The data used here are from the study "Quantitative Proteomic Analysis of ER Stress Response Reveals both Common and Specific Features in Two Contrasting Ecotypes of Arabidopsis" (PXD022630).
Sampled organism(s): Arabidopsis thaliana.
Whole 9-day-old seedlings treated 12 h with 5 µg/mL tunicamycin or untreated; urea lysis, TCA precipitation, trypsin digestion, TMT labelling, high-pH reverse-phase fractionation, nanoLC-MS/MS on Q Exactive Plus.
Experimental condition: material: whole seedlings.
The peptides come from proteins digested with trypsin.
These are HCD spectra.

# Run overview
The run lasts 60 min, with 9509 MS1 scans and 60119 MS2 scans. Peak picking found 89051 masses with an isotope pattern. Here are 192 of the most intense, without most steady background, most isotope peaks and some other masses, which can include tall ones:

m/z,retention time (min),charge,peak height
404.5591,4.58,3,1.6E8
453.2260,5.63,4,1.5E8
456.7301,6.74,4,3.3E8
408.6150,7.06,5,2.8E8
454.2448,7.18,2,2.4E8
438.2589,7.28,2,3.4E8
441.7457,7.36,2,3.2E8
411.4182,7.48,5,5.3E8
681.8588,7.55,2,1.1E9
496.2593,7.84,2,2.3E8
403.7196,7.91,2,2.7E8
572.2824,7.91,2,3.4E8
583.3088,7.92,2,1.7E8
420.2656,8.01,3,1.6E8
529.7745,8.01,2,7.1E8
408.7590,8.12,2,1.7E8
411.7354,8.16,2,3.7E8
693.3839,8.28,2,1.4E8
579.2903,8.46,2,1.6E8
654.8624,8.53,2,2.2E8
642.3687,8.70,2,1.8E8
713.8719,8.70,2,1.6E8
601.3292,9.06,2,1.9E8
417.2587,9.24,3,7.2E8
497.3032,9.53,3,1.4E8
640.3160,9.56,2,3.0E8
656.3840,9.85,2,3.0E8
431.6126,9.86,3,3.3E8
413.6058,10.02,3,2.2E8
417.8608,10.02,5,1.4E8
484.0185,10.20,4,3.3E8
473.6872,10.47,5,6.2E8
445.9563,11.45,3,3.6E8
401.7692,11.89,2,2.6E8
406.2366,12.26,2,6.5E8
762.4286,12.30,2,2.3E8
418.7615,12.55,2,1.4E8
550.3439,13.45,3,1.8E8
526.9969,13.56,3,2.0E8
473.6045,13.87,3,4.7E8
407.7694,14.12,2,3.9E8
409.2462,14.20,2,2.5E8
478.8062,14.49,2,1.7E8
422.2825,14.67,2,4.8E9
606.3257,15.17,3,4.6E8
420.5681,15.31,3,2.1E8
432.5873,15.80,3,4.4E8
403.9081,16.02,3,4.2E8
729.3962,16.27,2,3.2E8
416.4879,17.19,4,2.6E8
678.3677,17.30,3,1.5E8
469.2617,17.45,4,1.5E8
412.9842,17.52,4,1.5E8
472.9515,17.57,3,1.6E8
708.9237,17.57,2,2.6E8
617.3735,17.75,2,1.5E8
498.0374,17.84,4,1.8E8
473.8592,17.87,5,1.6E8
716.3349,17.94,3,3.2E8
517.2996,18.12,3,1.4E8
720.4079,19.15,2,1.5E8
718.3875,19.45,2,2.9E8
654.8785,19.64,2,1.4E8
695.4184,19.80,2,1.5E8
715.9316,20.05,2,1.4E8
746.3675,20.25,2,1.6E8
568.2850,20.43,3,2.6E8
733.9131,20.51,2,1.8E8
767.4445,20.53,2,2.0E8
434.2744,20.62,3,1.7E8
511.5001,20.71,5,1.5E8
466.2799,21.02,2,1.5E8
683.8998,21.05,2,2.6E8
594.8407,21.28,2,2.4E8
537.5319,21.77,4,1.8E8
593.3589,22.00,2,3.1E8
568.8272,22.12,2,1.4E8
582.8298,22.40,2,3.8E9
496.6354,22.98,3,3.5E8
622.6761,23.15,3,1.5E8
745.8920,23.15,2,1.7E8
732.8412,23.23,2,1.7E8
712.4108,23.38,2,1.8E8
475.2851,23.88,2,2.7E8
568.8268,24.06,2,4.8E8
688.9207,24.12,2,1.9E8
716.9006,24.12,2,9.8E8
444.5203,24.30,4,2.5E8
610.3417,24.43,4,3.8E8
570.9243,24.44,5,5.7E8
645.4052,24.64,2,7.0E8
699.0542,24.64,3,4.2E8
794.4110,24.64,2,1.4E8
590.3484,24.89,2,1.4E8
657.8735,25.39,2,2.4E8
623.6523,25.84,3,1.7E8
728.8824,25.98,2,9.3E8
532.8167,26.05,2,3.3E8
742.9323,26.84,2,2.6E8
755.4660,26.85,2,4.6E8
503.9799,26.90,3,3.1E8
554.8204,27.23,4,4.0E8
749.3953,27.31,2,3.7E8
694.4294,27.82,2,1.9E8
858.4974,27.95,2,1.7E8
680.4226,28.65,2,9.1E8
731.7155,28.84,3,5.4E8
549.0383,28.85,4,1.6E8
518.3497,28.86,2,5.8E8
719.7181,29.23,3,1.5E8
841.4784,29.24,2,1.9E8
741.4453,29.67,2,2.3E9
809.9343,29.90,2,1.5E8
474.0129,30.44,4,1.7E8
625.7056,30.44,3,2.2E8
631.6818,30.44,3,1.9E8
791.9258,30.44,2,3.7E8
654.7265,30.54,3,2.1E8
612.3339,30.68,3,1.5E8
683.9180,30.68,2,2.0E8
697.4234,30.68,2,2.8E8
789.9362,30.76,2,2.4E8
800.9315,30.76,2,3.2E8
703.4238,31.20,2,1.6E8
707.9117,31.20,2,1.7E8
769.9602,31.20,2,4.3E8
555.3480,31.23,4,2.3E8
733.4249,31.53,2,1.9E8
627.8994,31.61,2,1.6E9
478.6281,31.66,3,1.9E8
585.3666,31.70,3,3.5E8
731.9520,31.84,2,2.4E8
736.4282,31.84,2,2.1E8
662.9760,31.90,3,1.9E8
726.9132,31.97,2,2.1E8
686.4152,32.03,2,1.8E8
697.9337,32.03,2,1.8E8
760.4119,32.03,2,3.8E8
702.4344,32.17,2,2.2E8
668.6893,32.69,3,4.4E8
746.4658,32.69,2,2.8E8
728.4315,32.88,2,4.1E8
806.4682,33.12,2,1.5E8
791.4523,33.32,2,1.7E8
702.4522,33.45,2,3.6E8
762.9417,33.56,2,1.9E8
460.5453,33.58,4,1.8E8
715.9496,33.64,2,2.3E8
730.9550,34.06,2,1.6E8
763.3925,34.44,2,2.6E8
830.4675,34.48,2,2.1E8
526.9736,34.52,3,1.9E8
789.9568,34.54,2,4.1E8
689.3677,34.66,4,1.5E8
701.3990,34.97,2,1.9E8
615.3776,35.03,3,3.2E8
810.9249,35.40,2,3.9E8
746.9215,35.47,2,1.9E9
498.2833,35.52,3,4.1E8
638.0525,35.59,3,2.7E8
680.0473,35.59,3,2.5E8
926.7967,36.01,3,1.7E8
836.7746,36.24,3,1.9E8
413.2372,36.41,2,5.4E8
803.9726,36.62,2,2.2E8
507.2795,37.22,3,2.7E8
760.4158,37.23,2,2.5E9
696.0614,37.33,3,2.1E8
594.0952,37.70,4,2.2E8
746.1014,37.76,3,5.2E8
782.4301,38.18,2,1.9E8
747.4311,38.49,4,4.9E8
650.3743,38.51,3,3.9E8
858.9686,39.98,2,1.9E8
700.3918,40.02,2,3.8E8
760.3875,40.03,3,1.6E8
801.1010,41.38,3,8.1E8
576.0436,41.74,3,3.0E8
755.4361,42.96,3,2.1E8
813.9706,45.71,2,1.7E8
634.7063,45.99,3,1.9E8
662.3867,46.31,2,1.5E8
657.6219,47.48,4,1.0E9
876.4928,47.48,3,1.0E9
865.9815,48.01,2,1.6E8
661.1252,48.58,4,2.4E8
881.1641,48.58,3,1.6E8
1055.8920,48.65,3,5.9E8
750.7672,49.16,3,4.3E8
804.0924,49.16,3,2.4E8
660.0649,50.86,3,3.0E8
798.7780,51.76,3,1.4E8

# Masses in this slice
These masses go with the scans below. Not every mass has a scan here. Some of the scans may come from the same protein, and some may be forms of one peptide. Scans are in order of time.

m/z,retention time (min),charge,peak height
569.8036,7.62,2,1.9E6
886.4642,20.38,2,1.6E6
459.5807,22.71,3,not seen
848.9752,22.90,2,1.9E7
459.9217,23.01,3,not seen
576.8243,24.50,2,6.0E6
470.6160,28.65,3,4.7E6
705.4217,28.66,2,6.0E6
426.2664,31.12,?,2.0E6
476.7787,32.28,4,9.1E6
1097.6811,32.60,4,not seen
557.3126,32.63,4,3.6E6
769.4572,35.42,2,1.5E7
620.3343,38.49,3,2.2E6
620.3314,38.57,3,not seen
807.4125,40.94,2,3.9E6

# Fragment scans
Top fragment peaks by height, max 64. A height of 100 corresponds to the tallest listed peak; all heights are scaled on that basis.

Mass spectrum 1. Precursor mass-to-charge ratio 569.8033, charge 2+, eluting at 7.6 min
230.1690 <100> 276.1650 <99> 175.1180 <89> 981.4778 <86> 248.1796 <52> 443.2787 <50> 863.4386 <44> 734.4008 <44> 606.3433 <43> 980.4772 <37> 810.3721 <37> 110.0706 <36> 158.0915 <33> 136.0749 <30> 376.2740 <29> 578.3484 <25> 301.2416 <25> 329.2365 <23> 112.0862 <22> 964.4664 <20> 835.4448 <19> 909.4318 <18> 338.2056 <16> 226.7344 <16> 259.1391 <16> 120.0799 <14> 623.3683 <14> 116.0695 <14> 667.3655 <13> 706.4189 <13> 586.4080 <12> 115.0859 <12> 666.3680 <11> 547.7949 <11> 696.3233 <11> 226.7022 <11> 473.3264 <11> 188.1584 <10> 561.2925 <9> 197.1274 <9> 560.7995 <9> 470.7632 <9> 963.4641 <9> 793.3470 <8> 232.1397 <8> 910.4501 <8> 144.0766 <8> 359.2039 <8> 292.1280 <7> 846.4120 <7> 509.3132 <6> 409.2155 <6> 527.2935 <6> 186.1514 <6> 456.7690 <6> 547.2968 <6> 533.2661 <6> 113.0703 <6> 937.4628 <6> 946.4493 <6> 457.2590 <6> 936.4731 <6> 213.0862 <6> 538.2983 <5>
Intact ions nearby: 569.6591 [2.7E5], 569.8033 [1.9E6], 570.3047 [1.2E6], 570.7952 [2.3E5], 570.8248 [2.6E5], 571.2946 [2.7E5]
What it could be:
1. (tmt)-VNYQETR	99%
From: phosphoenolpyruvate carboxylase (AT9943_LOCUS9249, A0A7G2EJX0)
Fragment annotation: tag ion = 230.1690 | y2 = 276.1650 | y1 = 175.1180 | b2 = 443.2787 | b5 = 863.4386 | b4 = 734.4008 | b3 = 606.3433 | y6 = 810.3721 | y1-NH3 = 158.0915 | imm. Y = 136.0749 | a3 = 578.3484 | a1 = 301.2416 | b1 = 329.2365 | imm. R-NH3 = 112.0862 | a5 = 835.4448 | y2-NH3 = 259.1391 | y5 = 696.3233 | prec-NH3++ = 561.2925 | prec-H2O++ = 560.7995 | y6-NH3 = 793.3470 | int(YQ) = 292.1280 | b5-NH3 = 846.4120 | y4 = 533.2661

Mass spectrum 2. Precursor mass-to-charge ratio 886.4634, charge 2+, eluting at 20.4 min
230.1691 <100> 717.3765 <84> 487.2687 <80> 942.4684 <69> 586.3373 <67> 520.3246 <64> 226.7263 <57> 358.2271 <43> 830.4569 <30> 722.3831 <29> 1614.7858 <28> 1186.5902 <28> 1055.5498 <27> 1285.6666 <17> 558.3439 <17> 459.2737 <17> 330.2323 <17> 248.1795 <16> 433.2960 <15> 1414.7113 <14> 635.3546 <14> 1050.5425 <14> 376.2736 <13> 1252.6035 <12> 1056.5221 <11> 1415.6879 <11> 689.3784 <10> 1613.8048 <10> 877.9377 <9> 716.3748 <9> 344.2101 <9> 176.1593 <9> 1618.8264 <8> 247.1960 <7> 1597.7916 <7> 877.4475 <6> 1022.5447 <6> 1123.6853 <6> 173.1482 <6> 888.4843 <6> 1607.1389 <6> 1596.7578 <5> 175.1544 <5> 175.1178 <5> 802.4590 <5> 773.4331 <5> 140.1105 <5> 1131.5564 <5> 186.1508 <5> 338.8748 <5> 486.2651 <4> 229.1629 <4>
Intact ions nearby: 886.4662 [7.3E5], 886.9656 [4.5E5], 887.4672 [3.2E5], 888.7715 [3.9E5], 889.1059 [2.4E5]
What it could be:
1. (tmt)-QEVMIGYSDSGK(tmt)	99%
From: phosphoenolpyruvate carboxylase (AT9943_LOCUS9249, A0A7G2EJX0) (or a close relative)
Fragment annotation: tag ion = 230.1691 | b4 = 717.3765 | b2 = 487.2687 | y7 = 942.4684 | b3 = 586.3373 | y3 = 520.3246 | b1 = 358.2271 | b5 = 830.4569 | y5 = 722.3831 | y9 = 1186.5902 | y8 = 1055.5498 | y10 = 1285.6666 | a3 = 558.3439 | a2 = 459.2737 | a1 = 330.2323 | y2 = 433.2960 | y11 = 1414.7113 | y4 = 635.3546 | b7 = 1050.5425 | y1 = 376.2736 | b9 = 1252.6035 | a4 = 689.3784 | a7 = 1022.5447 | a5 = 802.4590

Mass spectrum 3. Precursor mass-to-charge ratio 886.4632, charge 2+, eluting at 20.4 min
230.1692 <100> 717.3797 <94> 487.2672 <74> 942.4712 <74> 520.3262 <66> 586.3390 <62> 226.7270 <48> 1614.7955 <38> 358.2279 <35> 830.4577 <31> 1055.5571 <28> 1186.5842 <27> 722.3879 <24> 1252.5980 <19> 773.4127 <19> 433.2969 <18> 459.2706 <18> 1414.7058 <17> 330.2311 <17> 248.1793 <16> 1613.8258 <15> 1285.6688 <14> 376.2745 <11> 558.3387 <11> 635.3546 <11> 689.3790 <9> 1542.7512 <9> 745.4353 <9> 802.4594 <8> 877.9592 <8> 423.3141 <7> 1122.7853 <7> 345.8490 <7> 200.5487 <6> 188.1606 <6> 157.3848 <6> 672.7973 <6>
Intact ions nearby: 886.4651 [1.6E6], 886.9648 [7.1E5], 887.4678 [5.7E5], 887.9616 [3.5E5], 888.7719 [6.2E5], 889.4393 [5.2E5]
Same precursor as scan 2 and at about the same time. Shared peaks include that scan's y3, y4, y5, y7, y8, y9, y10 and y11.
What it could be:
1. (tmt)-QEVMIGYSDSGK(tmt)	99%
From: phosphoenolpyruvate carboxylase (AT9943_LOCUS9249, A0A7G2EJX0) (or a close relative)
Fragment annotation: tag ion = 230.1692 | b4 = 717.3797 | b2 = 487.2672 | y7 = 942.4712 | y3 = 520.3262 | b3 = 586.3390 | b1 = 358.2279 | b5 = 830.4577 | y8 = 1055.5571 | y9 = 1186.5842 | y5 = 722.3879 | b9 = 1252.5980 | y2 = 433.2969 | a2 = 459.2706 | y11 = 1414.7058 | a1 = 330.2311 | y10 = 1285.6688 | y1 = 376.2745 | a3 = 558.3387 | y4 = 635.3546 | a4 = 689.3790 | a5 = 802.4594 | prec-NH3++ = 877.9592

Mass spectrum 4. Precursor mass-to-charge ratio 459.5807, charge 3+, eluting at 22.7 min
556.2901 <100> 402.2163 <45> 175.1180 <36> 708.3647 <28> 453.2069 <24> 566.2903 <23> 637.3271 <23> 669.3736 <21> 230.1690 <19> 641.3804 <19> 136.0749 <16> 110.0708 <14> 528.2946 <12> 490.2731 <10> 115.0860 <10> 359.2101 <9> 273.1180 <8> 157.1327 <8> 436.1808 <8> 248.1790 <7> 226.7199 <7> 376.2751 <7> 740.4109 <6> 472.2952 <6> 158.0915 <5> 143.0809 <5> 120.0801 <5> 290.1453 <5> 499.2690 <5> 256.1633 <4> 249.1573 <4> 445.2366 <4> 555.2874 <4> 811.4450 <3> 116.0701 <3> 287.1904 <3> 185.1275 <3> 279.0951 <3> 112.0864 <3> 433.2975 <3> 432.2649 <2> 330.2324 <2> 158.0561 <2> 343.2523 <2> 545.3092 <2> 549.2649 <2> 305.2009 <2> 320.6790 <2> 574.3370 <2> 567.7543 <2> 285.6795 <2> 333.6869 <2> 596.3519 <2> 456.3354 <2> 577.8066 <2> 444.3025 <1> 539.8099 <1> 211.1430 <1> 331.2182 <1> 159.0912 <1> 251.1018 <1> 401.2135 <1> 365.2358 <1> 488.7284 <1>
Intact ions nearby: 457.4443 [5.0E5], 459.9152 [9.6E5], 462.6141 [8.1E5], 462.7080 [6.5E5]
What it could be:
1. (tmt)-GDPGIAALYDR	99%
From: phosphoenolpyruvate carboxylase (AT9943_LOCUS9249, A0A7G2EJX0)
Fragment annotation: b4 = 556.2901 | b2 = 402.2163 | y1 = 175.1180 | y6 = 708.3647 | y3 = 453.2069 | y4 = 566.2903 | y5 = 637.3271 | b5 = 669.3736 | tag ion = 230.1690 | a5 = 641.3804 | imm. Y = 136.0749 | a4 = 528.2946 | int(AA-CO) = 115.0860 | y2-NH3 = 273.1180 | int(IA-CO) = 157.1327 | y3-NH3 = 436.1808 | b6 = 740.4109 | y1-NH3 = 158.0915 | int(AA) = 143.0809 | y2 = 290.1453 | b3 = 499.2690 | int(IAA) = 256.1633 | b7 = 811.4450 | b1 = 287.1904 | int(IA) = 185.1275 | int(YD) = 279.0951 | imm. R-NH3 = 112.0864 | y4-NH3 = 549.2649 | int(YD-CO) = 251.1018

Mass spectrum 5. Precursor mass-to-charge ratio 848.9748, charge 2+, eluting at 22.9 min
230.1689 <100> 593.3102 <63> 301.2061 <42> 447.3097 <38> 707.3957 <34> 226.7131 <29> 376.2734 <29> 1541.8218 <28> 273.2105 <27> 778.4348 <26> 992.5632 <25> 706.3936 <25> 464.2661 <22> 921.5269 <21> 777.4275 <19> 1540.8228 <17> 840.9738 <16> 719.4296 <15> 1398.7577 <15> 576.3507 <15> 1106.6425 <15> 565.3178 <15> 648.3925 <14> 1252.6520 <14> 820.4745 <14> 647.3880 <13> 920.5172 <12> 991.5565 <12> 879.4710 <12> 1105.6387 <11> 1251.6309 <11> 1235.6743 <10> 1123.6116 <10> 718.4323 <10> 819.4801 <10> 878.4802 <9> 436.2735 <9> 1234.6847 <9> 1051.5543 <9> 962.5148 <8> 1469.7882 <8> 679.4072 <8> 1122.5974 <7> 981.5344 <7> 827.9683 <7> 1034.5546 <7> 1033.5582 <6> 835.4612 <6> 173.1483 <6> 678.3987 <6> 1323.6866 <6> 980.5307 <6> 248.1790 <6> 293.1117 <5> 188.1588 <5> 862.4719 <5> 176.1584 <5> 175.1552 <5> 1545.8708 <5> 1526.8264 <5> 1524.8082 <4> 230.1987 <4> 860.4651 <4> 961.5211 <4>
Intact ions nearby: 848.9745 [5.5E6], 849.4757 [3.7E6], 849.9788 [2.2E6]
What it could be:
1. (tmt)-AYEIATTAAEAK(tmt)	99%
From: phosphoenolpyruvate carboxylase (AT9943_LOCUS9249, A0A7G2EJX0)
Fragment annotation: tag ion = 230.1689 | b3 = 593.3102 | b1 = 301.2061 | y2 = 447.3097 | y1 = 376.2734 | a1 = 273.2105 | b4 = 706.3936 | b2 = 464.2661 | b5 = 777.4275 | y3 = 576.3507 | a3 = 565.3178 | y4 = 647.3880 | y7 = 920.5172 | y8 = 991.5565 | y5 = 718.4323 | y6 = 819.4801 | b6 = 878.4802 | a2 = 436.2735 | a4 = 678.3987 | b6-H2O = 860.4651 | b7-H2O = 961.5211

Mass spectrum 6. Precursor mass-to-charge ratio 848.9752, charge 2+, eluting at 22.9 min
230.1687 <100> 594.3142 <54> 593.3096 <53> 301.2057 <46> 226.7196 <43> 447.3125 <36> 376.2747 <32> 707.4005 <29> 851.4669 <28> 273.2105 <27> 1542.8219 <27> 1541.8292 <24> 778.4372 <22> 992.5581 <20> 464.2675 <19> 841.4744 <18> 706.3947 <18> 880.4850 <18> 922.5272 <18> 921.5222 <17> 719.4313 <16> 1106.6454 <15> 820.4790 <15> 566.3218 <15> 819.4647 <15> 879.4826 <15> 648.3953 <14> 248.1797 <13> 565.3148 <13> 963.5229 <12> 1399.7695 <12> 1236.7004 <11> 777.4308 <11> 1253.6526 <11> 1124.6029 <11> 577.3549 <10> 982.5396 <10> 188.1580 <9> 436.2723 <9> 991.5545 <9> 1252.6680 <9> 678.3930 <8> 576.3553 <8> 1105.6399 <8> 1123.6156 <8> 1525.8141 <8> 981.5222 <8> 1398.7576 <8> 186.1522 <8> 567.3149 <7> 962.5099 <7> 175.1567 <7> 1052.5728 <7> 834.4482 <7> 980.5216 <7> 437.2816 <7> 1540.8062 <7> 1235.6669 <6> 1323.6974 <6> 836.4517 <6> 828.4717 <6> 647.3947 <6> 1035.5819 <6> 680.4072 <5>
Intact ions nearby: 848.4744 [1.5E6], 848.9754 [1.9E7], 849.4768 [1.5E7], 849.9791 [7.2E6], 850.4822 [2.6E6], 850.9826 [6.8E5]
The same precursor as scan 5 and at about the same time. Shared peaks include scan 5's b4, b5, y1, y2, y3, y4, y6 and y8.
What it could be:
1. (tmt)-AYEIATTAAEAK(tmt)	99%
From: phosphoenolpyruvate carboxylase (AT9943_LOCUS9249, A0A7G2EJX0)
Fragment annotation: tag ion = 230.1687 | b3 = 593.3096 | b1 = 301.2057 | y2 = 447.3125 | y1 = 376.2747 | a1 = 273.2105 | b2 = 464.2675 | b4 = 706.3947 | y6 iso1 = 820.4790 | y6 = 819.4647 | a3 = 565.3148 | b5 = 777.4308 | a2 = 436.2723 | y8 = 991.5545 | a4 = 678.3930 | y3 = 576.3553 | y4 = 647.3947

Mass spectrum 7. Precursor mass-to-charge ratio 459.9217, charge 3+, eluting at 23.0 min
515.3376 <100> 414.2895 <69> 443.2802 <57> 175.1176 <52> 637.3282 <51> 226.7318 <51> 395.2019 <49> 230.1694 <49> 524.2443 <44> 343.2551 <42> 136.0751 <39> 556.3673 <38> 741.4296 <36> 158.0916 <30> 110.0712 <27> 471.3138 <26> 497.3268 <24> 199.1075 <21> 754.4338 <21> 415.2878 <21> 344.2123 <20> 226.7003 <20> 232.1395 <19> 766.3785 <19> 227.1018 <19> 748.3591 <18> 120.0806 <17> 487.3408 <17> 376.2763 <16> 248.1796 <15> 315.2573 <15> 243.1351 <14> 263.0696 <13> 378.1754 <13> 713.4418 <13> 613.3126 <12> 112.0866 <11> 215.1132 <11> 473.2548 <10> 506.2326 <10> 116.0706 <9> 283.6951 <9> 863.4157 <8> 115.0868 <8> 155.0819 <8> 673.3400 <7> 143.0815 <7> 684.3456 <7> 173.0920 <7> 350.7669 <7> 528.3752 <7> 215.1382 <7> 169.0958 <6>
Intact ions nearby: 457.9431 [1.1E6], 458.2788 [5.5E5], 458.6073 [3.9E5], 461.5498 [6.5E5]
What it could be:
1. (tmt)-LATPELEYGR	99%
From: phosphoenolpyruvate carboxylase (AT9943_LOCUS9249, A0A7G2EJX0) (or a close relative)
Fragment annotation: b3 = 515.3376 | b2 = 414.2895 | y1 = 175.1176 | y5 = 637.3282 | y3 = 395.2019 | tag ion = 230.1694 | y4 = 524.2443 | b1 = 343.2551 | imm. Y = 136.0751 | b5 = 741.4296 | y1-NH3 = 158.0916 | b3-H2O = 497.3268 | int(TP) = 199.1075 | b2 iso1 = 415.2878 | y2 = 232.1395 | int(PE) = 227.1018 | y6-H2O = 748.3591 | a3 = 487.3408 | a1 = 315.2573 | int(EL) = 243.1351 | y3-NH3 = 378.1754 | a5 = 713.4418 | imm. R-NH3 = 112.0866 | y2-NH3 = 215.1132 | y4-H2O = 506.2326 | y7 = 863.4157 | int(AT-H2O) = 155.0819 | int(AT) = 173.0920 | int(EL-CO) = 215.1382

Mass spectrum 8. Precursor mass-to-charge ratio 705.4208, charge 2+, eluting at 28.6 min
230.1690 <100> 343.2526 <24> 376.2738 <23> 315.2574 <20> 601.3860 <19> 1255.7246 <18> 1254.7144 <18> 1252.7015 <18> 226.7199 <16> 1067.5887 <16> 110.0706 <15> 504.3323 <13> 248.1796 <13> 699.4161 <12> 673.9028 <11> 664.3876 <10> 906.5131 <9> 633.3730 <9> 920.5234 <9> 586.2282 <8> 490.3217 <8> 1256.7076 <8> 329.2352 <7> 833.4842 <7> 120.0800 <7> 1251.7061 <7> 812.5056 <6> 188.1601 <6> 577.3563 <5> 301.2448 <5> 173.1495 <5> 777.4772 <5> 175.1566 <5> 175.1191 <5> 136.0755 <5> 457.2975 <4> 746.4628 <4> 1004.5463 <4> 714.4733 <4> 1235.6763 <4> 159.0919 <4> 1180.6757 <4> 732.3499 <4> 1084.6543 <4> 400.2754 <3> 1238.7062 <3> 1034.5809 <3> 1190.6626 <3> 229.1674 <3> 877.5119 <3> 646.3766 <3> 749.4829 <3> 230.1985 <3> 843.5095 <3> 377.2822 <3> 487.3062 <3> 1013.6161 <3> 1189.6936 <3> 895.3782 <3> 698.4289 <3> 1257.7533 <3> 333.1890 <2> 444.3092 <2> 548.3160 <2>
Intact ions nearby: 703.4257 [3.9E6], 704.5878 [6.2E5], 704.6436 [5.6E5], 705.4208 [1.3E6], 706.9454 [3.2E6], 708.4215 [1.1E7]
What it could be:
1. (tmt)-IFSSIEQK(tmt)	99%
From: phosphoenolpyruvate carboxylase (AT9943_LOCUS9249, A0A7G2EJX0)
Fragment annotation: tag ion = 230.1690 | b1 = 343.2526 | y1 = 376.2738 | a1 = 315.2574 | y7 = 1067.5887 | y2 = 504.3323 | b4 = 664.3876 | b6 = 906.5131 | y3 = 633.3730 | y6 = 920.5234 | b2 = 490.3217 | y5 = 833.4842 | imm. F = 120.0800 | b3 = 577.3563 | b5 = 777.4772 | y4 = 746.4628 | b7 = 1034.5809 | b4-H2O = 646.3766 | a5 = 749.4829 | y1 iso1 = 377.2822 | y2-NH3 = 487.3062

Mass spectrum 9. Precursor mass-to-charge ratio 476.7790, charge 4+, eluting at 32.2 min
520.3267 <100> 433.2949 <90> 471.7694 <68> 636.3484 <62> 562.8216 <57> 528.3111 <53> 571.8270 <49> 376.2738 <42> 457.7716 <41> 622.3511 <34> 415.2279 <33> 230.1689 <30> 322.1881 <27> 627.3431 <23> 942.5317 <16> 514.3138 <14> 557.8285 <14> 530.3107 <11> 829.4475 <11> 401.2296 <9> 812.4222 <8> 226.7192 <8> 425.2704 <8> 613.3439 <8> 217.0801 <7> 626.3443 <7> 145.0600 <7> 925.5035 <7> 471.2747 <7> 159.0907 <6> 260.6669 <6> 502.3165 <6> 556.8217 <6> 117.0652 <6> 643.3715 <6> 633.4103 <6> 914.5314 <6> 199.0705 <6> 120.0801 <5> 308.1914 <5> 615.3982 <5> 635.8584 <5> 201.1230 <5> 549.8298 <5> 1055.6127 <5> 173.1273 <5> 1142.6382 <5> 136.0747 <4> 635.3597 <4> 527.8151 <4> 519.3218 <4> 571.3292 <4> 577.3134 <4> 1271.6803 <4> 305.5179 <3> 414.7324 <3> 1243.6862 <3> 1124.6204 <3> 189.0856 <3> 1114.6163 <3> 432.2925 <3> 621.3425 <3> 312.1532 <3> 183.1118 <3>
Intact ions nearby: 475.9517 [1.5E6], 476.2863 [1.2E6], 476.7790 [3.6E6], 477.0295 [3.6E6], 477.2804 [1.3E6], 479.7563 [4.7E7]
What it could be:
1. (tmt)-RQEWLLSELSGK(tmt)	99%
From: phosphoenolpyruvate carboxylase (AT9943_LOCUS9249, A0A7G2EJX0) (or a close relative)
Fragment annotation: y3 = 520.3267 | y2 = 433.2949 | b5++ = 471.7694 | b8++ = 636.3484 | b7-H2O++ = 562.8216 | b6++ = 528.3111 | b7++ = 571.8270 | y1 = 376.2738 | b4++ = 415.2279 | tag ion = 230.1689 | b3++ = 322.1881 | b8-H2O++ = 627.3431 | b5 = 942.5317 | b4 = 829.4475 | b4-NH3 = 812.4222 | int(SE) = 217.0801 | b3-NH3 = 626.3443 | int(SG) = 145.0600 | b5-NH3 = 925.5035 | imm. W = 159.0907 | y3++ = 260.6669 | y3-H2O = 502.3165 | int(SG-CO) = 117.0652 | b3 = 643.3715 | y4 = 633.4103 | a5 = 914.5314 | int(SE-H2O) = 199.0705 | y4-H2O = 615.3982 | int(LS) = 201.1230 | b6 = 1055.6127 | int(LS-CO) = 173.1273 | b7 = 1142.6382 | prec+++ = 635.3597 | b8 = 1271.6803 | a8 = 1243.6862 | int(SE-CO) = 189.0856 | int(LS-H2O) = 183.1118

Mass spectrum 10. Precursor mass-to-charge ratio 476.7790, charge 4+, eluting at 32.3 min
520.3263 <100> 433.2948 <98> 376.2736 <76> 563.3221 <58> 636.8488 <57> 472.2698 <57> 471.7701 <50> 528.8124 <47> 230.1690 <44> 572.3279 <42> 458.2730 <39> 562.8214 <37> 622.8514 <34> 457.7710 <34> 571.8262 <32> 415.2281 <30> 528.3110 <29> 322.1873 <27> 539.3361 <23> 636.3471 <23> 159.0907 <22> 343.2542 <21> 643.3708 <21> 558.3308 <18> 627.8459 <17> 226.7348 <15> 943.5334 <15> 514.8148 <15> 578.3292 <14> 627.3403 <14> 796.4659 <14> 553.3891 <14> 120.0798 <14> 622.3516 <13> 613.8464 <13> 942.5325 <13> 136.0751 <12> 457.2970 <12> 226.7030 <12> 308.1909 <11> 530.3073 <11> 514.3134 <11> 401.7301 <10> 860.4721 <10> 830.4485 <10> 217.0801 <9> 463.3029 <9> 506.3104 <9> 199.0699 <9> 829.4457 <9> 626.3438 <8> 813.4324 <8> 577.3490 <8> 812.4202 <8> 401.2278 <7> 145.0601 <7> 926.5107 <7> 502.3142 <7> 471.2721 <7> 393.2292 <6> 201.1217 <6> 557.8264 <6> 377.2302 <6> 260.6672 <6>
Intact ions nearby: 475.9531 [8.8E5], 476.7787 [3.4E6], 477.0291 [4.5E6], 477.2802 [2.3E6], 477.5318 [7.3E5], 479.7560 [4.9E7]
The same precursor as scan 9 and at about the same time. Recurring here: that scan's b5++, b6++, b7++, b8++, y1, y2, y3 and y3++.
What it could be:
1. (tmt)-RQEWLLSELSGK(tmt)	99%
From: phosphoenolpyruvate carboxylase (AT9943_LOCUS9249, A0A7G2EJX0) (or a close relative)
Fragment annotation: y3 = 520.3263 | y2 = 433.2948 | y1 = 376.2736 | prec-H2O++++ = 472.2698 | b5++ = 471.7701 | tag ion = 230.1690 | b7++ iso1 = 572.3279 | b7-H2O++ = 562.8214 | y9-NH3++ = 622.8514 | b7++ = 571.8262 | b4++ = 415.2281 | b6++ = 528.3110 | b3++ = 322.1873 | b8++ = 636.3471 | imm. W = 159.0907 | b3 = 643.3708 | b8-H2O++ iso1 = 627.8459 | b5 iso1 = 943.5334 | b8-H2O++ = 627.3403 | b5 = 942.5325 | int(SE) = 217.0801 | int(SE-H2O) = 199.0699 | b4 = 829.4457 | b3-NH3 = 626.3438 | b4-NH3 = 812.4202 | int(SG) = 145.0601 | y3-H2O = 502.3142 | int(LS) = 201.1217 | y3++ = 260.6672

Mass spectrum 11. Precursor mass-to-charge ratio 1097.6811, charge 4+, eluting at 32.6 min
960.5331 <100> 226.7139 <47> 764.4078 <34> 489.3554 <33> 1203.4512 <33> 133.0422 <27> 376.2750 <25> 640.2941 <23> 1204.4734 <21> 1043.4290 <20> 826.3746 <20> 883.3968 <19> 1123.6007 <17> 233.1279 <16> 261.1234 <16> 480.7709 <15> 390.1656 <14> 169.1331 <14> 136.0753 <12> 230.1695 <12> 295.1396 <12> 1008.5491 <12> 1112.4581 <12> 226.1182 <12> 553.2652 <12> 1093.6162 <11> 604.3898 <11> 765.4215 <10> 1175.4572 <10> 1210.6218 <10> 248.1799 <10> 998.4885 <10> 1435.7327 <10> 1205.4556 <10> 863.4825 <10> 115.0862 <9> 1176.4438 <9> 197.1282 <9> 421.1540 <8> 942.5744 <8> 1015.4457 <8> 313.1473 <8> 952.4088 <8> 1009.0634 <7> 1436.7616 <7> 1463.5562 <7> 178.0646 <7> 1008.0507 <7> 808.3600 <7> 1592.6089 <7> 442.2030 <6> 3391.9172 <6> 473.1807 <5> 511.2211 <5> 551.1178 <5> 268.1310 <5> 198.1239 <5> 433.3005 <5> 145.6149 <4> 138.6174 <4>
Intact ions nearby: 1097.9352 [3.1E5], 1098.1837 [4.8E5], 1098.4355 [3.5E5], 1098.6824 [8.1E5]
What it could be:
1. (tmt)-C(cam)YSWGC(cam)C(cam)PYESATC(cam)C(cam)DDGSSC(cam)C(cam)PQSYPVC(cam)DLK(tmt)	99%
From: Probable cysteine protease RD21C (RD21C, Q9LT78)
Fragment annotation: y6 = 960.5331 | y4 = 764.4078 | y2 = 489.3554 | b7 = 1203.4512 | imm. C(cam) = 133.0422 | y1 = 376.2750 | b3 = 640.2941 | b7 iso1 = 1204.4734 | b6 = 1043.4290 | b4 = 826.3746 | b5 = 883.3968 | y7 = 1123.6007 | int(PY-CO) = 233.1279 | int(PY) = 261.1234 | y6++ = 480.7709 | int(PYE) = 390.1656 | int(PV-CO) = 169.1331 | imm. Y = 136.0753 | tag ion = 230.1695 | int(PQS-H2O) = 295.1396 | int(PQ) = 226.1182 | b2 = 553.2652 | y3 = 604.3898 | y4 iso1 = 765.4215 | a7 = 1175.4572 | y8 = 1210.6218 | y10 = 1435.7327 | y5 = 863.4825 | a7 iso1 = 1176.4438 | int(PV) = 197.1282 | int(C(cam)PY) = 421.1540 | int(PQS) = 313.1473 | b9 = 1463.5562 | b4-H2O = 808.3600 | b10 = 1592.6089 | int(C(cam)PQS) = 473.1807 | int(C(cam)C(cam)DD) = 551.1178 | int(PQ-CO) = 198.1239

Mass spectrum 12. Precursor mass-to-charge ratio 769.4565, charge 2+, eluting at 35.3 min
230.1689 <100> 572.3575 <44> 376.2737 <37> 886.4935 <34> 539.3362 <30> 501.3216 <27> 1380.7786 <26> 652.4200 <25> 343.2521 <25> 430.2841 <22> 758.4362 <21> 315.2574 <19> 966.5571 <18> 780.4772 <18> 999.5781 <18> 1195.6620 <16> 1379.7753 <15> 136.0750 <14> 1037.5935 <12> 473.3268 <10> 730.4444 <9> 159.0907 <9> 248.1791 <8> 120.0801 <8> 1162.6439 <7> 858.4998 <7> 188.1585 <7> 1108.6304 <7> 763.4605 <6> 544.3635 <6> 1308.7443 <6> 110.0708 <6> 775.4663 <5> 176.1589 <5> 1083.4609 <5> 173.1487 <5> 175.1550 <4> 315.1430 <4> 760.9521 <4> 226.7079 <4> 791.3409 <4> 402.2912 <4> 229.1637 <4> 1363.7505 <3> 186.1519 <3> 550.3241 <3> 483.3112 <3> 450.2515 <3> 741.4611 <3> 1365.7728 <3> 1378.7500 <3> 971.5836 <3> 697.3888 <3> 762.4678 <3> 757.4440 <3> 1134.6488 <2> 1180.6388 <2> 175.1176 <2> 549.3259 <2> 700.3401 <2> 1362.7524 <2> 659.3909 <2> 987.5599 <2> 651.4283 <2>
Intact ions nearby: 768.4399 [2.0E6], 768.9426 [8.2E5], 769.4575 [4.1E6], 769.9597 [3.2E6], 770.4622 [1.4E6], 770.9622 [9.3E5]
What it could be:
1. (tmt)-LSAAWQLYK(tmt)	99%
From: phosphoenolpyruvate carboxylase (AT9943_LOCUS9249, A0A7G2EJX0) (or a close relative)
Fragment annotation: tag ion = 230.1689 | b4 = 572.3575 | y1 = 376.2737 | b6 = 886.4935 | y2 = 539.3362 | b3 = 501.3216 | y3 = 652.4200 | b1 = 343.2521 | b2 = 430.2841 | b5 = 758.4362 | a1 = 315.2574 | y5 = 966.5571 | y4 = 780.4772 | b7 = 999.5781 | y8 = 1195.6620 | imm. Y = 136.0750 | y6 = 1037.5935 | a3 = 473.3268 | a5 = 730.4444 | imm. W = 159.0907 | b8 = 1162.6439 | a6 = 858.4998 | y7 = 1108.6304 | a4 = 544.3635 | int(WQ) = 315.1430 | a2 = 402.2912 | b3-H2O = 483.3112 | a7 = 971.5836 | y4-H2O = 762.4678 | a8 = 1134.6488

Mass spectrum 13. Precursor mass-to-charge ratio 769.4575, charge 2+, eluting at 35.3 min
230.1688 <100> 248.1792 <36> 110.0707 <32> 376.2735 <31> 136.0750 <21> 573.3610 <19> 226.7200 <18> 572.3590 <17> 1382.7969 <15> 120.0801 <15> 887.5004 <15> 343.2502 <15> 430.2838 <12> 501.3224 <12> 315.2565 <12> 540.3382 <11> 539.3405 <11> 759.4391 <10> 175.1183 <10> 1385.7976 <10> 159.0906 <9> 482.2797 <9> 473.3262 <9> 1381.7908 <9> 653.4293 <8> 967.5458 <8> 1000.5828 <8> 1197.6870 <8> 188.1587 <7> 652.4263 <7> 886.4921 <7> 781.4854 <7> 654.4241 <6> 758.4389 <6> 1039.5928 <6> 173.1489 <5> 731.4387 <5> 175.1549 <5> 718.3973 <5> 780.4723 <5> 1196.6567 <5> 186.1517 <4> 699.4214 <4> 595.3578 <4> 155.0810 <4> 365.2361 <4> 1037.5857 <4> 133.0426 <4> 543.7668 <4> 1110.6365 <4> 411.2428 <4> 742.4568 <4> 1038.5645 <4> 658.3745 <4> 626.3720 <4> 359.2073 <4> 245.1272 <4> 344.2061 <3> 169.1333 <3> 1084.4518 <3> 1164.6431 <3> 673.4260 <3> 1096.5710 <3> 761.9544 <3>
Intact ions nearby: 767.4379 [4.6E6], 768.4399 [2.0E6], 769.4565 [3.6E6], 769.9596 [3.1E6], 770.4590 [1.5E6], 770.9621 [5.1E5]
The same precursor as scan 12 and at about the same time. Shared peaks include that scan's b4, b5, b6, y1, y2, y3, y4 and y6.
What it could be:
1. (tmt)-LSAAWQLYK(tmt)	99%
From: phosphoenolpyruvate carboxylase (AT9943_LOCUS9249, A0A7G2EJX0) (or a close relative)
Fragment annotation: tag ion = 230.1688 | y1 = 376.2735 | imm. Y = 136.0750 | b4 = 572.3590 | b1 = 343.2502 | b2 = 430.2838 | b3 = 501.3224 | a1 = 315.2565 | y2 = 539.3405 | imm. W = 159.0906 | a3 = 473.3262 | y3 = 652.4263 | b6 = 886.4921 | b5 = 758.4389 | y4 = 780.4723 | y6 = 1037.5857

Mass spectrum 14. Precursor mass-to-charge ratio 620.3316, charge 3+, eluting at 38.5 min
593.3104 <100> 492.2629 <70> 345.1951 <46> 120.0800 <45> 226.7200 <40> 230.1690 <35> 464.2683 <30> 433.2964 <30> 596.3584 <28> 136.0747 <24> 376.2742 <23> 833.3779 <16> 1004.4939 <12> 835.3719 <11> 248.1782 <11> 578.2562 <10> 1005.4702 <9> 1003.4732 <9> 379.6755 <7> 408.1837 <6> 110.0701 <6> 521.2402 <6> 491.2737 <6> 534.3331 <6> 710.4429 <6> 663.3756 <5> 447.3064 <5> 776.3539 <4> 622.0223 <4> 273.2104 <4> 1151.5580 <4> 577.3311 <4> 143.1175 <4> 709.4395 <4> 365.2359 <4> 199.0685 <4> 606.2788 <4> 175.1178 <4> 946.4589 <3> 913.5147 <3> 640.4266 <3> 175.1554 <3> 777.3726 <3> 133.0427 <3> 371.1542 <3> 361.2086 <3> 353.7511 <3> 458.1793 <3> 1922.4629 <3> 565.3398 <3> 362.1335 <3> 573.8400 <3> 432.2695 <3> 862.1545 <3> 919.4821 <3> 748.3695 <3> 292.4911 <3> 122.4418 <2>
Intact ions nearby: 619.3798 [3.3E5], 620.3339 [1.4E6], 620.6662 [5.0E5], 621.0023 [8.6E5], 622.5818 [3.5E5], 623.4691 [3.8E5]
What it could be:
1. (tmt)-MC(cam)GPTGIGFLYGK(tmt)	99%
From: Cysteine desulfurase 1, chloroplastic (NFS2, Q93WX6)
Fragment annotation: imm. F = 120.0800 | tag ion = 230.1690 | y2 = 433.2964 | y3 = 596.3584 | imm. Y = 136.0747 | y1 = 376.2742 | b6 = 833.3779 | b3 = 578.2562 | b8 = 1003.4732 | b2 = 521.2402 | b5 = 776.3539 | y4 = 709.4395 | b7 = 946.4589 | y6 = 913.5147 | imm. C(cam) = 133.0427 | b1 = 361.2086 | a5 = 748.3695

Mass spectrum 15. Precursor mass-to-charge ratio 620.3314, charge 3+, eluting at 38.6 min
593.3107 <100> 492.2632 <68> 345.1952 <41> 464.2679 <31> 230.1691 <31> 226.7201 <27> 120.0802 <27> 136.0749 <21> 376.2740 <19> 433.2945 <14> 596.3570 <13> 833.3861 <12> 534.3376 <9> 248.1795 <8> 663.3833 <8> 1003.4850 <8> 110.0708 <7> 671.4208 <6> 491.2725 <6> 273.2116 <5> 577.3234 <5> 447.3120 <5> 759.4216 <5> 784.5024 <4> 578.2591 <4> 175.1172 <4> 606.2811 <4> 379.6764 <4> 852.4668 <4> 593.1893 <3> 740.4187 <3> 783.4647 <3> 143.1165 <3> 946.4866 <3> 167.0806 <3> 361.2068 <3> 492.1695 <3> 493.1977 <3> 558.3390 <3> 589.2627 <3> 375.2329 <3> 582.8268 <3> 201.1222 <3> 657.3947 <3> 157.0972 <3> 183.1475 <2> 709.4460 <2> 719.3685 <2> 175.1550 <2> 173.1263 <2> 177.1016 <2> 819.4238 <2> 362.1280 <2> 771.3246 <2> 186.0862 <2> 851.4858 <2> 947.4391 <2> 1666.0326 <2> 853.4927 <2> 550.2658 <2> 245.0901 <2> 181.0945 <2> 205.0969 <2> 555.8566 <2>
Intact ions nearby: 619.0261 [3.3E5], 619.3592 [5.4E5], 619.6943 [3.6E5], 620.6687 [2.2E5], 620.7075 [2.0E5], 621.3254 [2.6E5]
The same precursor as scan 14 and at about the same time. Recurring here: scan 14's b1, b3, b6, b8, y1, y2, y3 and y4.
What it could be:
1. (tmt)-MC(cam)GPTGIGFLYGK(tmt)	99%
From: Cysteine desulfurase 1, chloroplastic (NFS2, Q93WX6)
Fragment annotation: tag ion = 230.1691 | imm. F = 120.0802 | imm. Y = 136.0749 | y1 = 376.2740 | y2 = 433.2945 | y3 = 596.3570 | b6 = 833.3861 | b8 = 1003.4850 | b3 = 578.2591 | b1 = 361.2068 | y4 = 709.4460 | a3 = 550.2658

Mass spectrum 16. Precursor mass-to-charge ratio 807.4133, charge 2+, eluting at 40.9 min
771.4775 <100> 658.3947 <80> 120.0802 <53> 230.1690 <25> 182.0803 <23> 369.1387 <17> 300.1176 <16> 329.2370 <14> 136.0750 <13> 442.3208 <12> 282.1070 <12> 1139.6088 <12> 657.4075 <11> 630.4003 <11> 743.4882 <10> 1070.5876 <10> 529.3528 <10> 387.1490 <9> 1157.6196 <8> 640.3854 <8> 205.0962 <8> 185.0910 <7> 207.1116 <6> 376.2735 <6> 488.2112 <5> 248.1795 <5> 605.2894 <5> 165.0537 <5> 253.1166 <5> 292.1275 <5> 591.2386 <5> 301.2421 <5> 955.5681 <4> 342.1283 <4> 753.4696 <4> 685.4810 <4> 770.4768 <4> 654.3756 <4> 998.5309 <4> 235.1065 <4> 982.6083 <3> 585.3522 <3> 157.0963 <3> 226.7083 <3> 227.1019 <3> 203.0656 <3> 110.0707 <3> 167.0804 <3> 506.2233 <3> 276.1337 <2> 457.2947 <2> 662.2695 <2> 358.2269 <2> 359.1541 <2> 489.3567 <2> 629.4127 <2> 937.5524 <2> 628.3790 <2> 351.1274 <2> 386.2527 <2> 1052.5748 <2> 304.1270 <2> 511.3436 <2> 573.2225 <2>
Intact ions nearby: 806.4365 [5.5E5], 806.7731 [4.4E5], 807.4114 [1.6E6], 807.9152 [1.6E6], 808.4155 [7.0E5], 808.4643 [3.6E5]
What it could be:
1. (tmt)-VISELPSDSFGAY	99%
From: phosphoenolpyruvate carboxylase (AT9943_LOCUS9249, A0A7G2EJX0)
Fragment annotation: b5 = 771.4775 | b4 = 658.3947 | imm. F = 120.0802 | tag ion = 230.1690 | y1 = 182.0803 | int(PSD) = 300.1176 | b1 = 329.2370 | imm. Y = 136.0750 | b2 = 442.3208 | int(PSD-H2O) = 282.1070 | b9-H2O = 1139.6088 | a4 = 630.4003 | a5 = 743.4882 | b8 = 1070.5876 | b3 = 529.3528 | int(PSDS) = 387.1490 | b9 = 1157.6196 | b4-H2O = 640.3854 | int(FG) = 205.0962 | int(PS) = 185.0910 | y2 = 253.1166 | y3-H2O = 292.1275 | int(PSDSFG) = 591.2386 | a1 = 301.2421 | b7 = 955.5681 | b5-H2O = 753.4696 | y2-H2O = 235.1065 | int(PS-CO) = 157.0963 | int(SD) = 203.0656 | int(PS-H2O) = 167.0804 | int(FGA) = 276.1337 | b7-H2O = 937.5524 | b8-H2O = 1052.5748 | b3-H2O = 511.3436

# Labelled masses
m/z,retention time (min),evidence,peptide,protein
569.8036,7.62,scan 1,(tmt)-VNYQETR,phosphoenolpyruvate carboxylase (A0A7G2EJX0)
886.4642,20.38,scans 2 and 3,(tmt)-QEVMIGYSDSGK(tmt),phosphoenolpyruvate carboxylase (A0A7G2EJX0) (or a close relative)
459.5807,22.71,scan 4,(tmt)-GDPGIAALYDR,phosphoenolpyruvate carboxylase (A0A7G2EJX0)
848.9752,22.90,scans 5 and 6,(tmt)-AYEIATTAAEAK(tmt),phosphoenolpyruvate carboxylase (A0A7G2EJX0)
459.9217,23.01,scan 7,(tmt)-LATPELEYGR,phosphoenolpyruvate carboxylase (A0A7G2EJX0) (or a close relative)
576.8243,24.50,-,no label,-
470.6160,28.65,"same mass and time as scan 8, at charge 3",(tmt)-IFSSIEQK(tmt),phosphoenolpyruvate carboxylase (A0A7G2EJX0)
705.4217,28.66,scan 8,(tmt)-IFSSIEQK(tmt),phosphoenolpyruvate carboxylase (A0A7G2EJX0)
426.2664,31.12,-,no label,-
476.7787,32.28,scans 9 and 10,(tmt)-RQEWLLSELSGK(tmt),phosphoenolpyruvate carboxylase (A0A7G2EJX0) (or a close relative)
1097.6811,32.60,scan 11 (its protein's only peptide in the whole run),(tmt)-C(cam)YSWGC(cam)C(cam)PYESATC(cam)C(cam)DDGSSC(cam)C(cam)PQSYPVC(cam)DLK(tmt),RD21C (rests on one peptide)
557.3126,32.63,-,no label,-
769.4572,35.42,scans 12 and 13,(tmt)-LSAAWQLYK(tmt),phosphoenolpyruvate carboxylase (A0A7G2EJX0) (or a close relative)
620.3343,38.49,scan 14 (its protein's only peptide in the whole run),(tmt)-MC(cam)GPTGIGFLYGK(tmt),NFS2 (rests on one peptide)
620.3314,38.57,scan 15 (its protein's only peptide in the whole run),(tmt)-MC(cam)GPTGIGFLYGK(tmt),NFS2 (rests on one peptide)
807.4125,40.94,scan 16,(tmt)-VISELPSDSFGAY,phosphoenolpyruvate carboxylase (A0A7G2EJX0)

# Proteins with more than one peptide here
- Scans 1, 2, 3, 4, 5, 6, 7, 8, 9, 10, 12, 13 and 16: 9 peptides of phosphoenolpyruvate carboxylase (AT9943_LOCUS9249, A0A7G2EJX0). These scans cover residues 479-490, 513-525, 588-599, 604-612, 737-746, 829-839, 855-861, 1023-1030 and 1112-1123 of its 1221 residues. 4 of the peptides could also come from a close relative.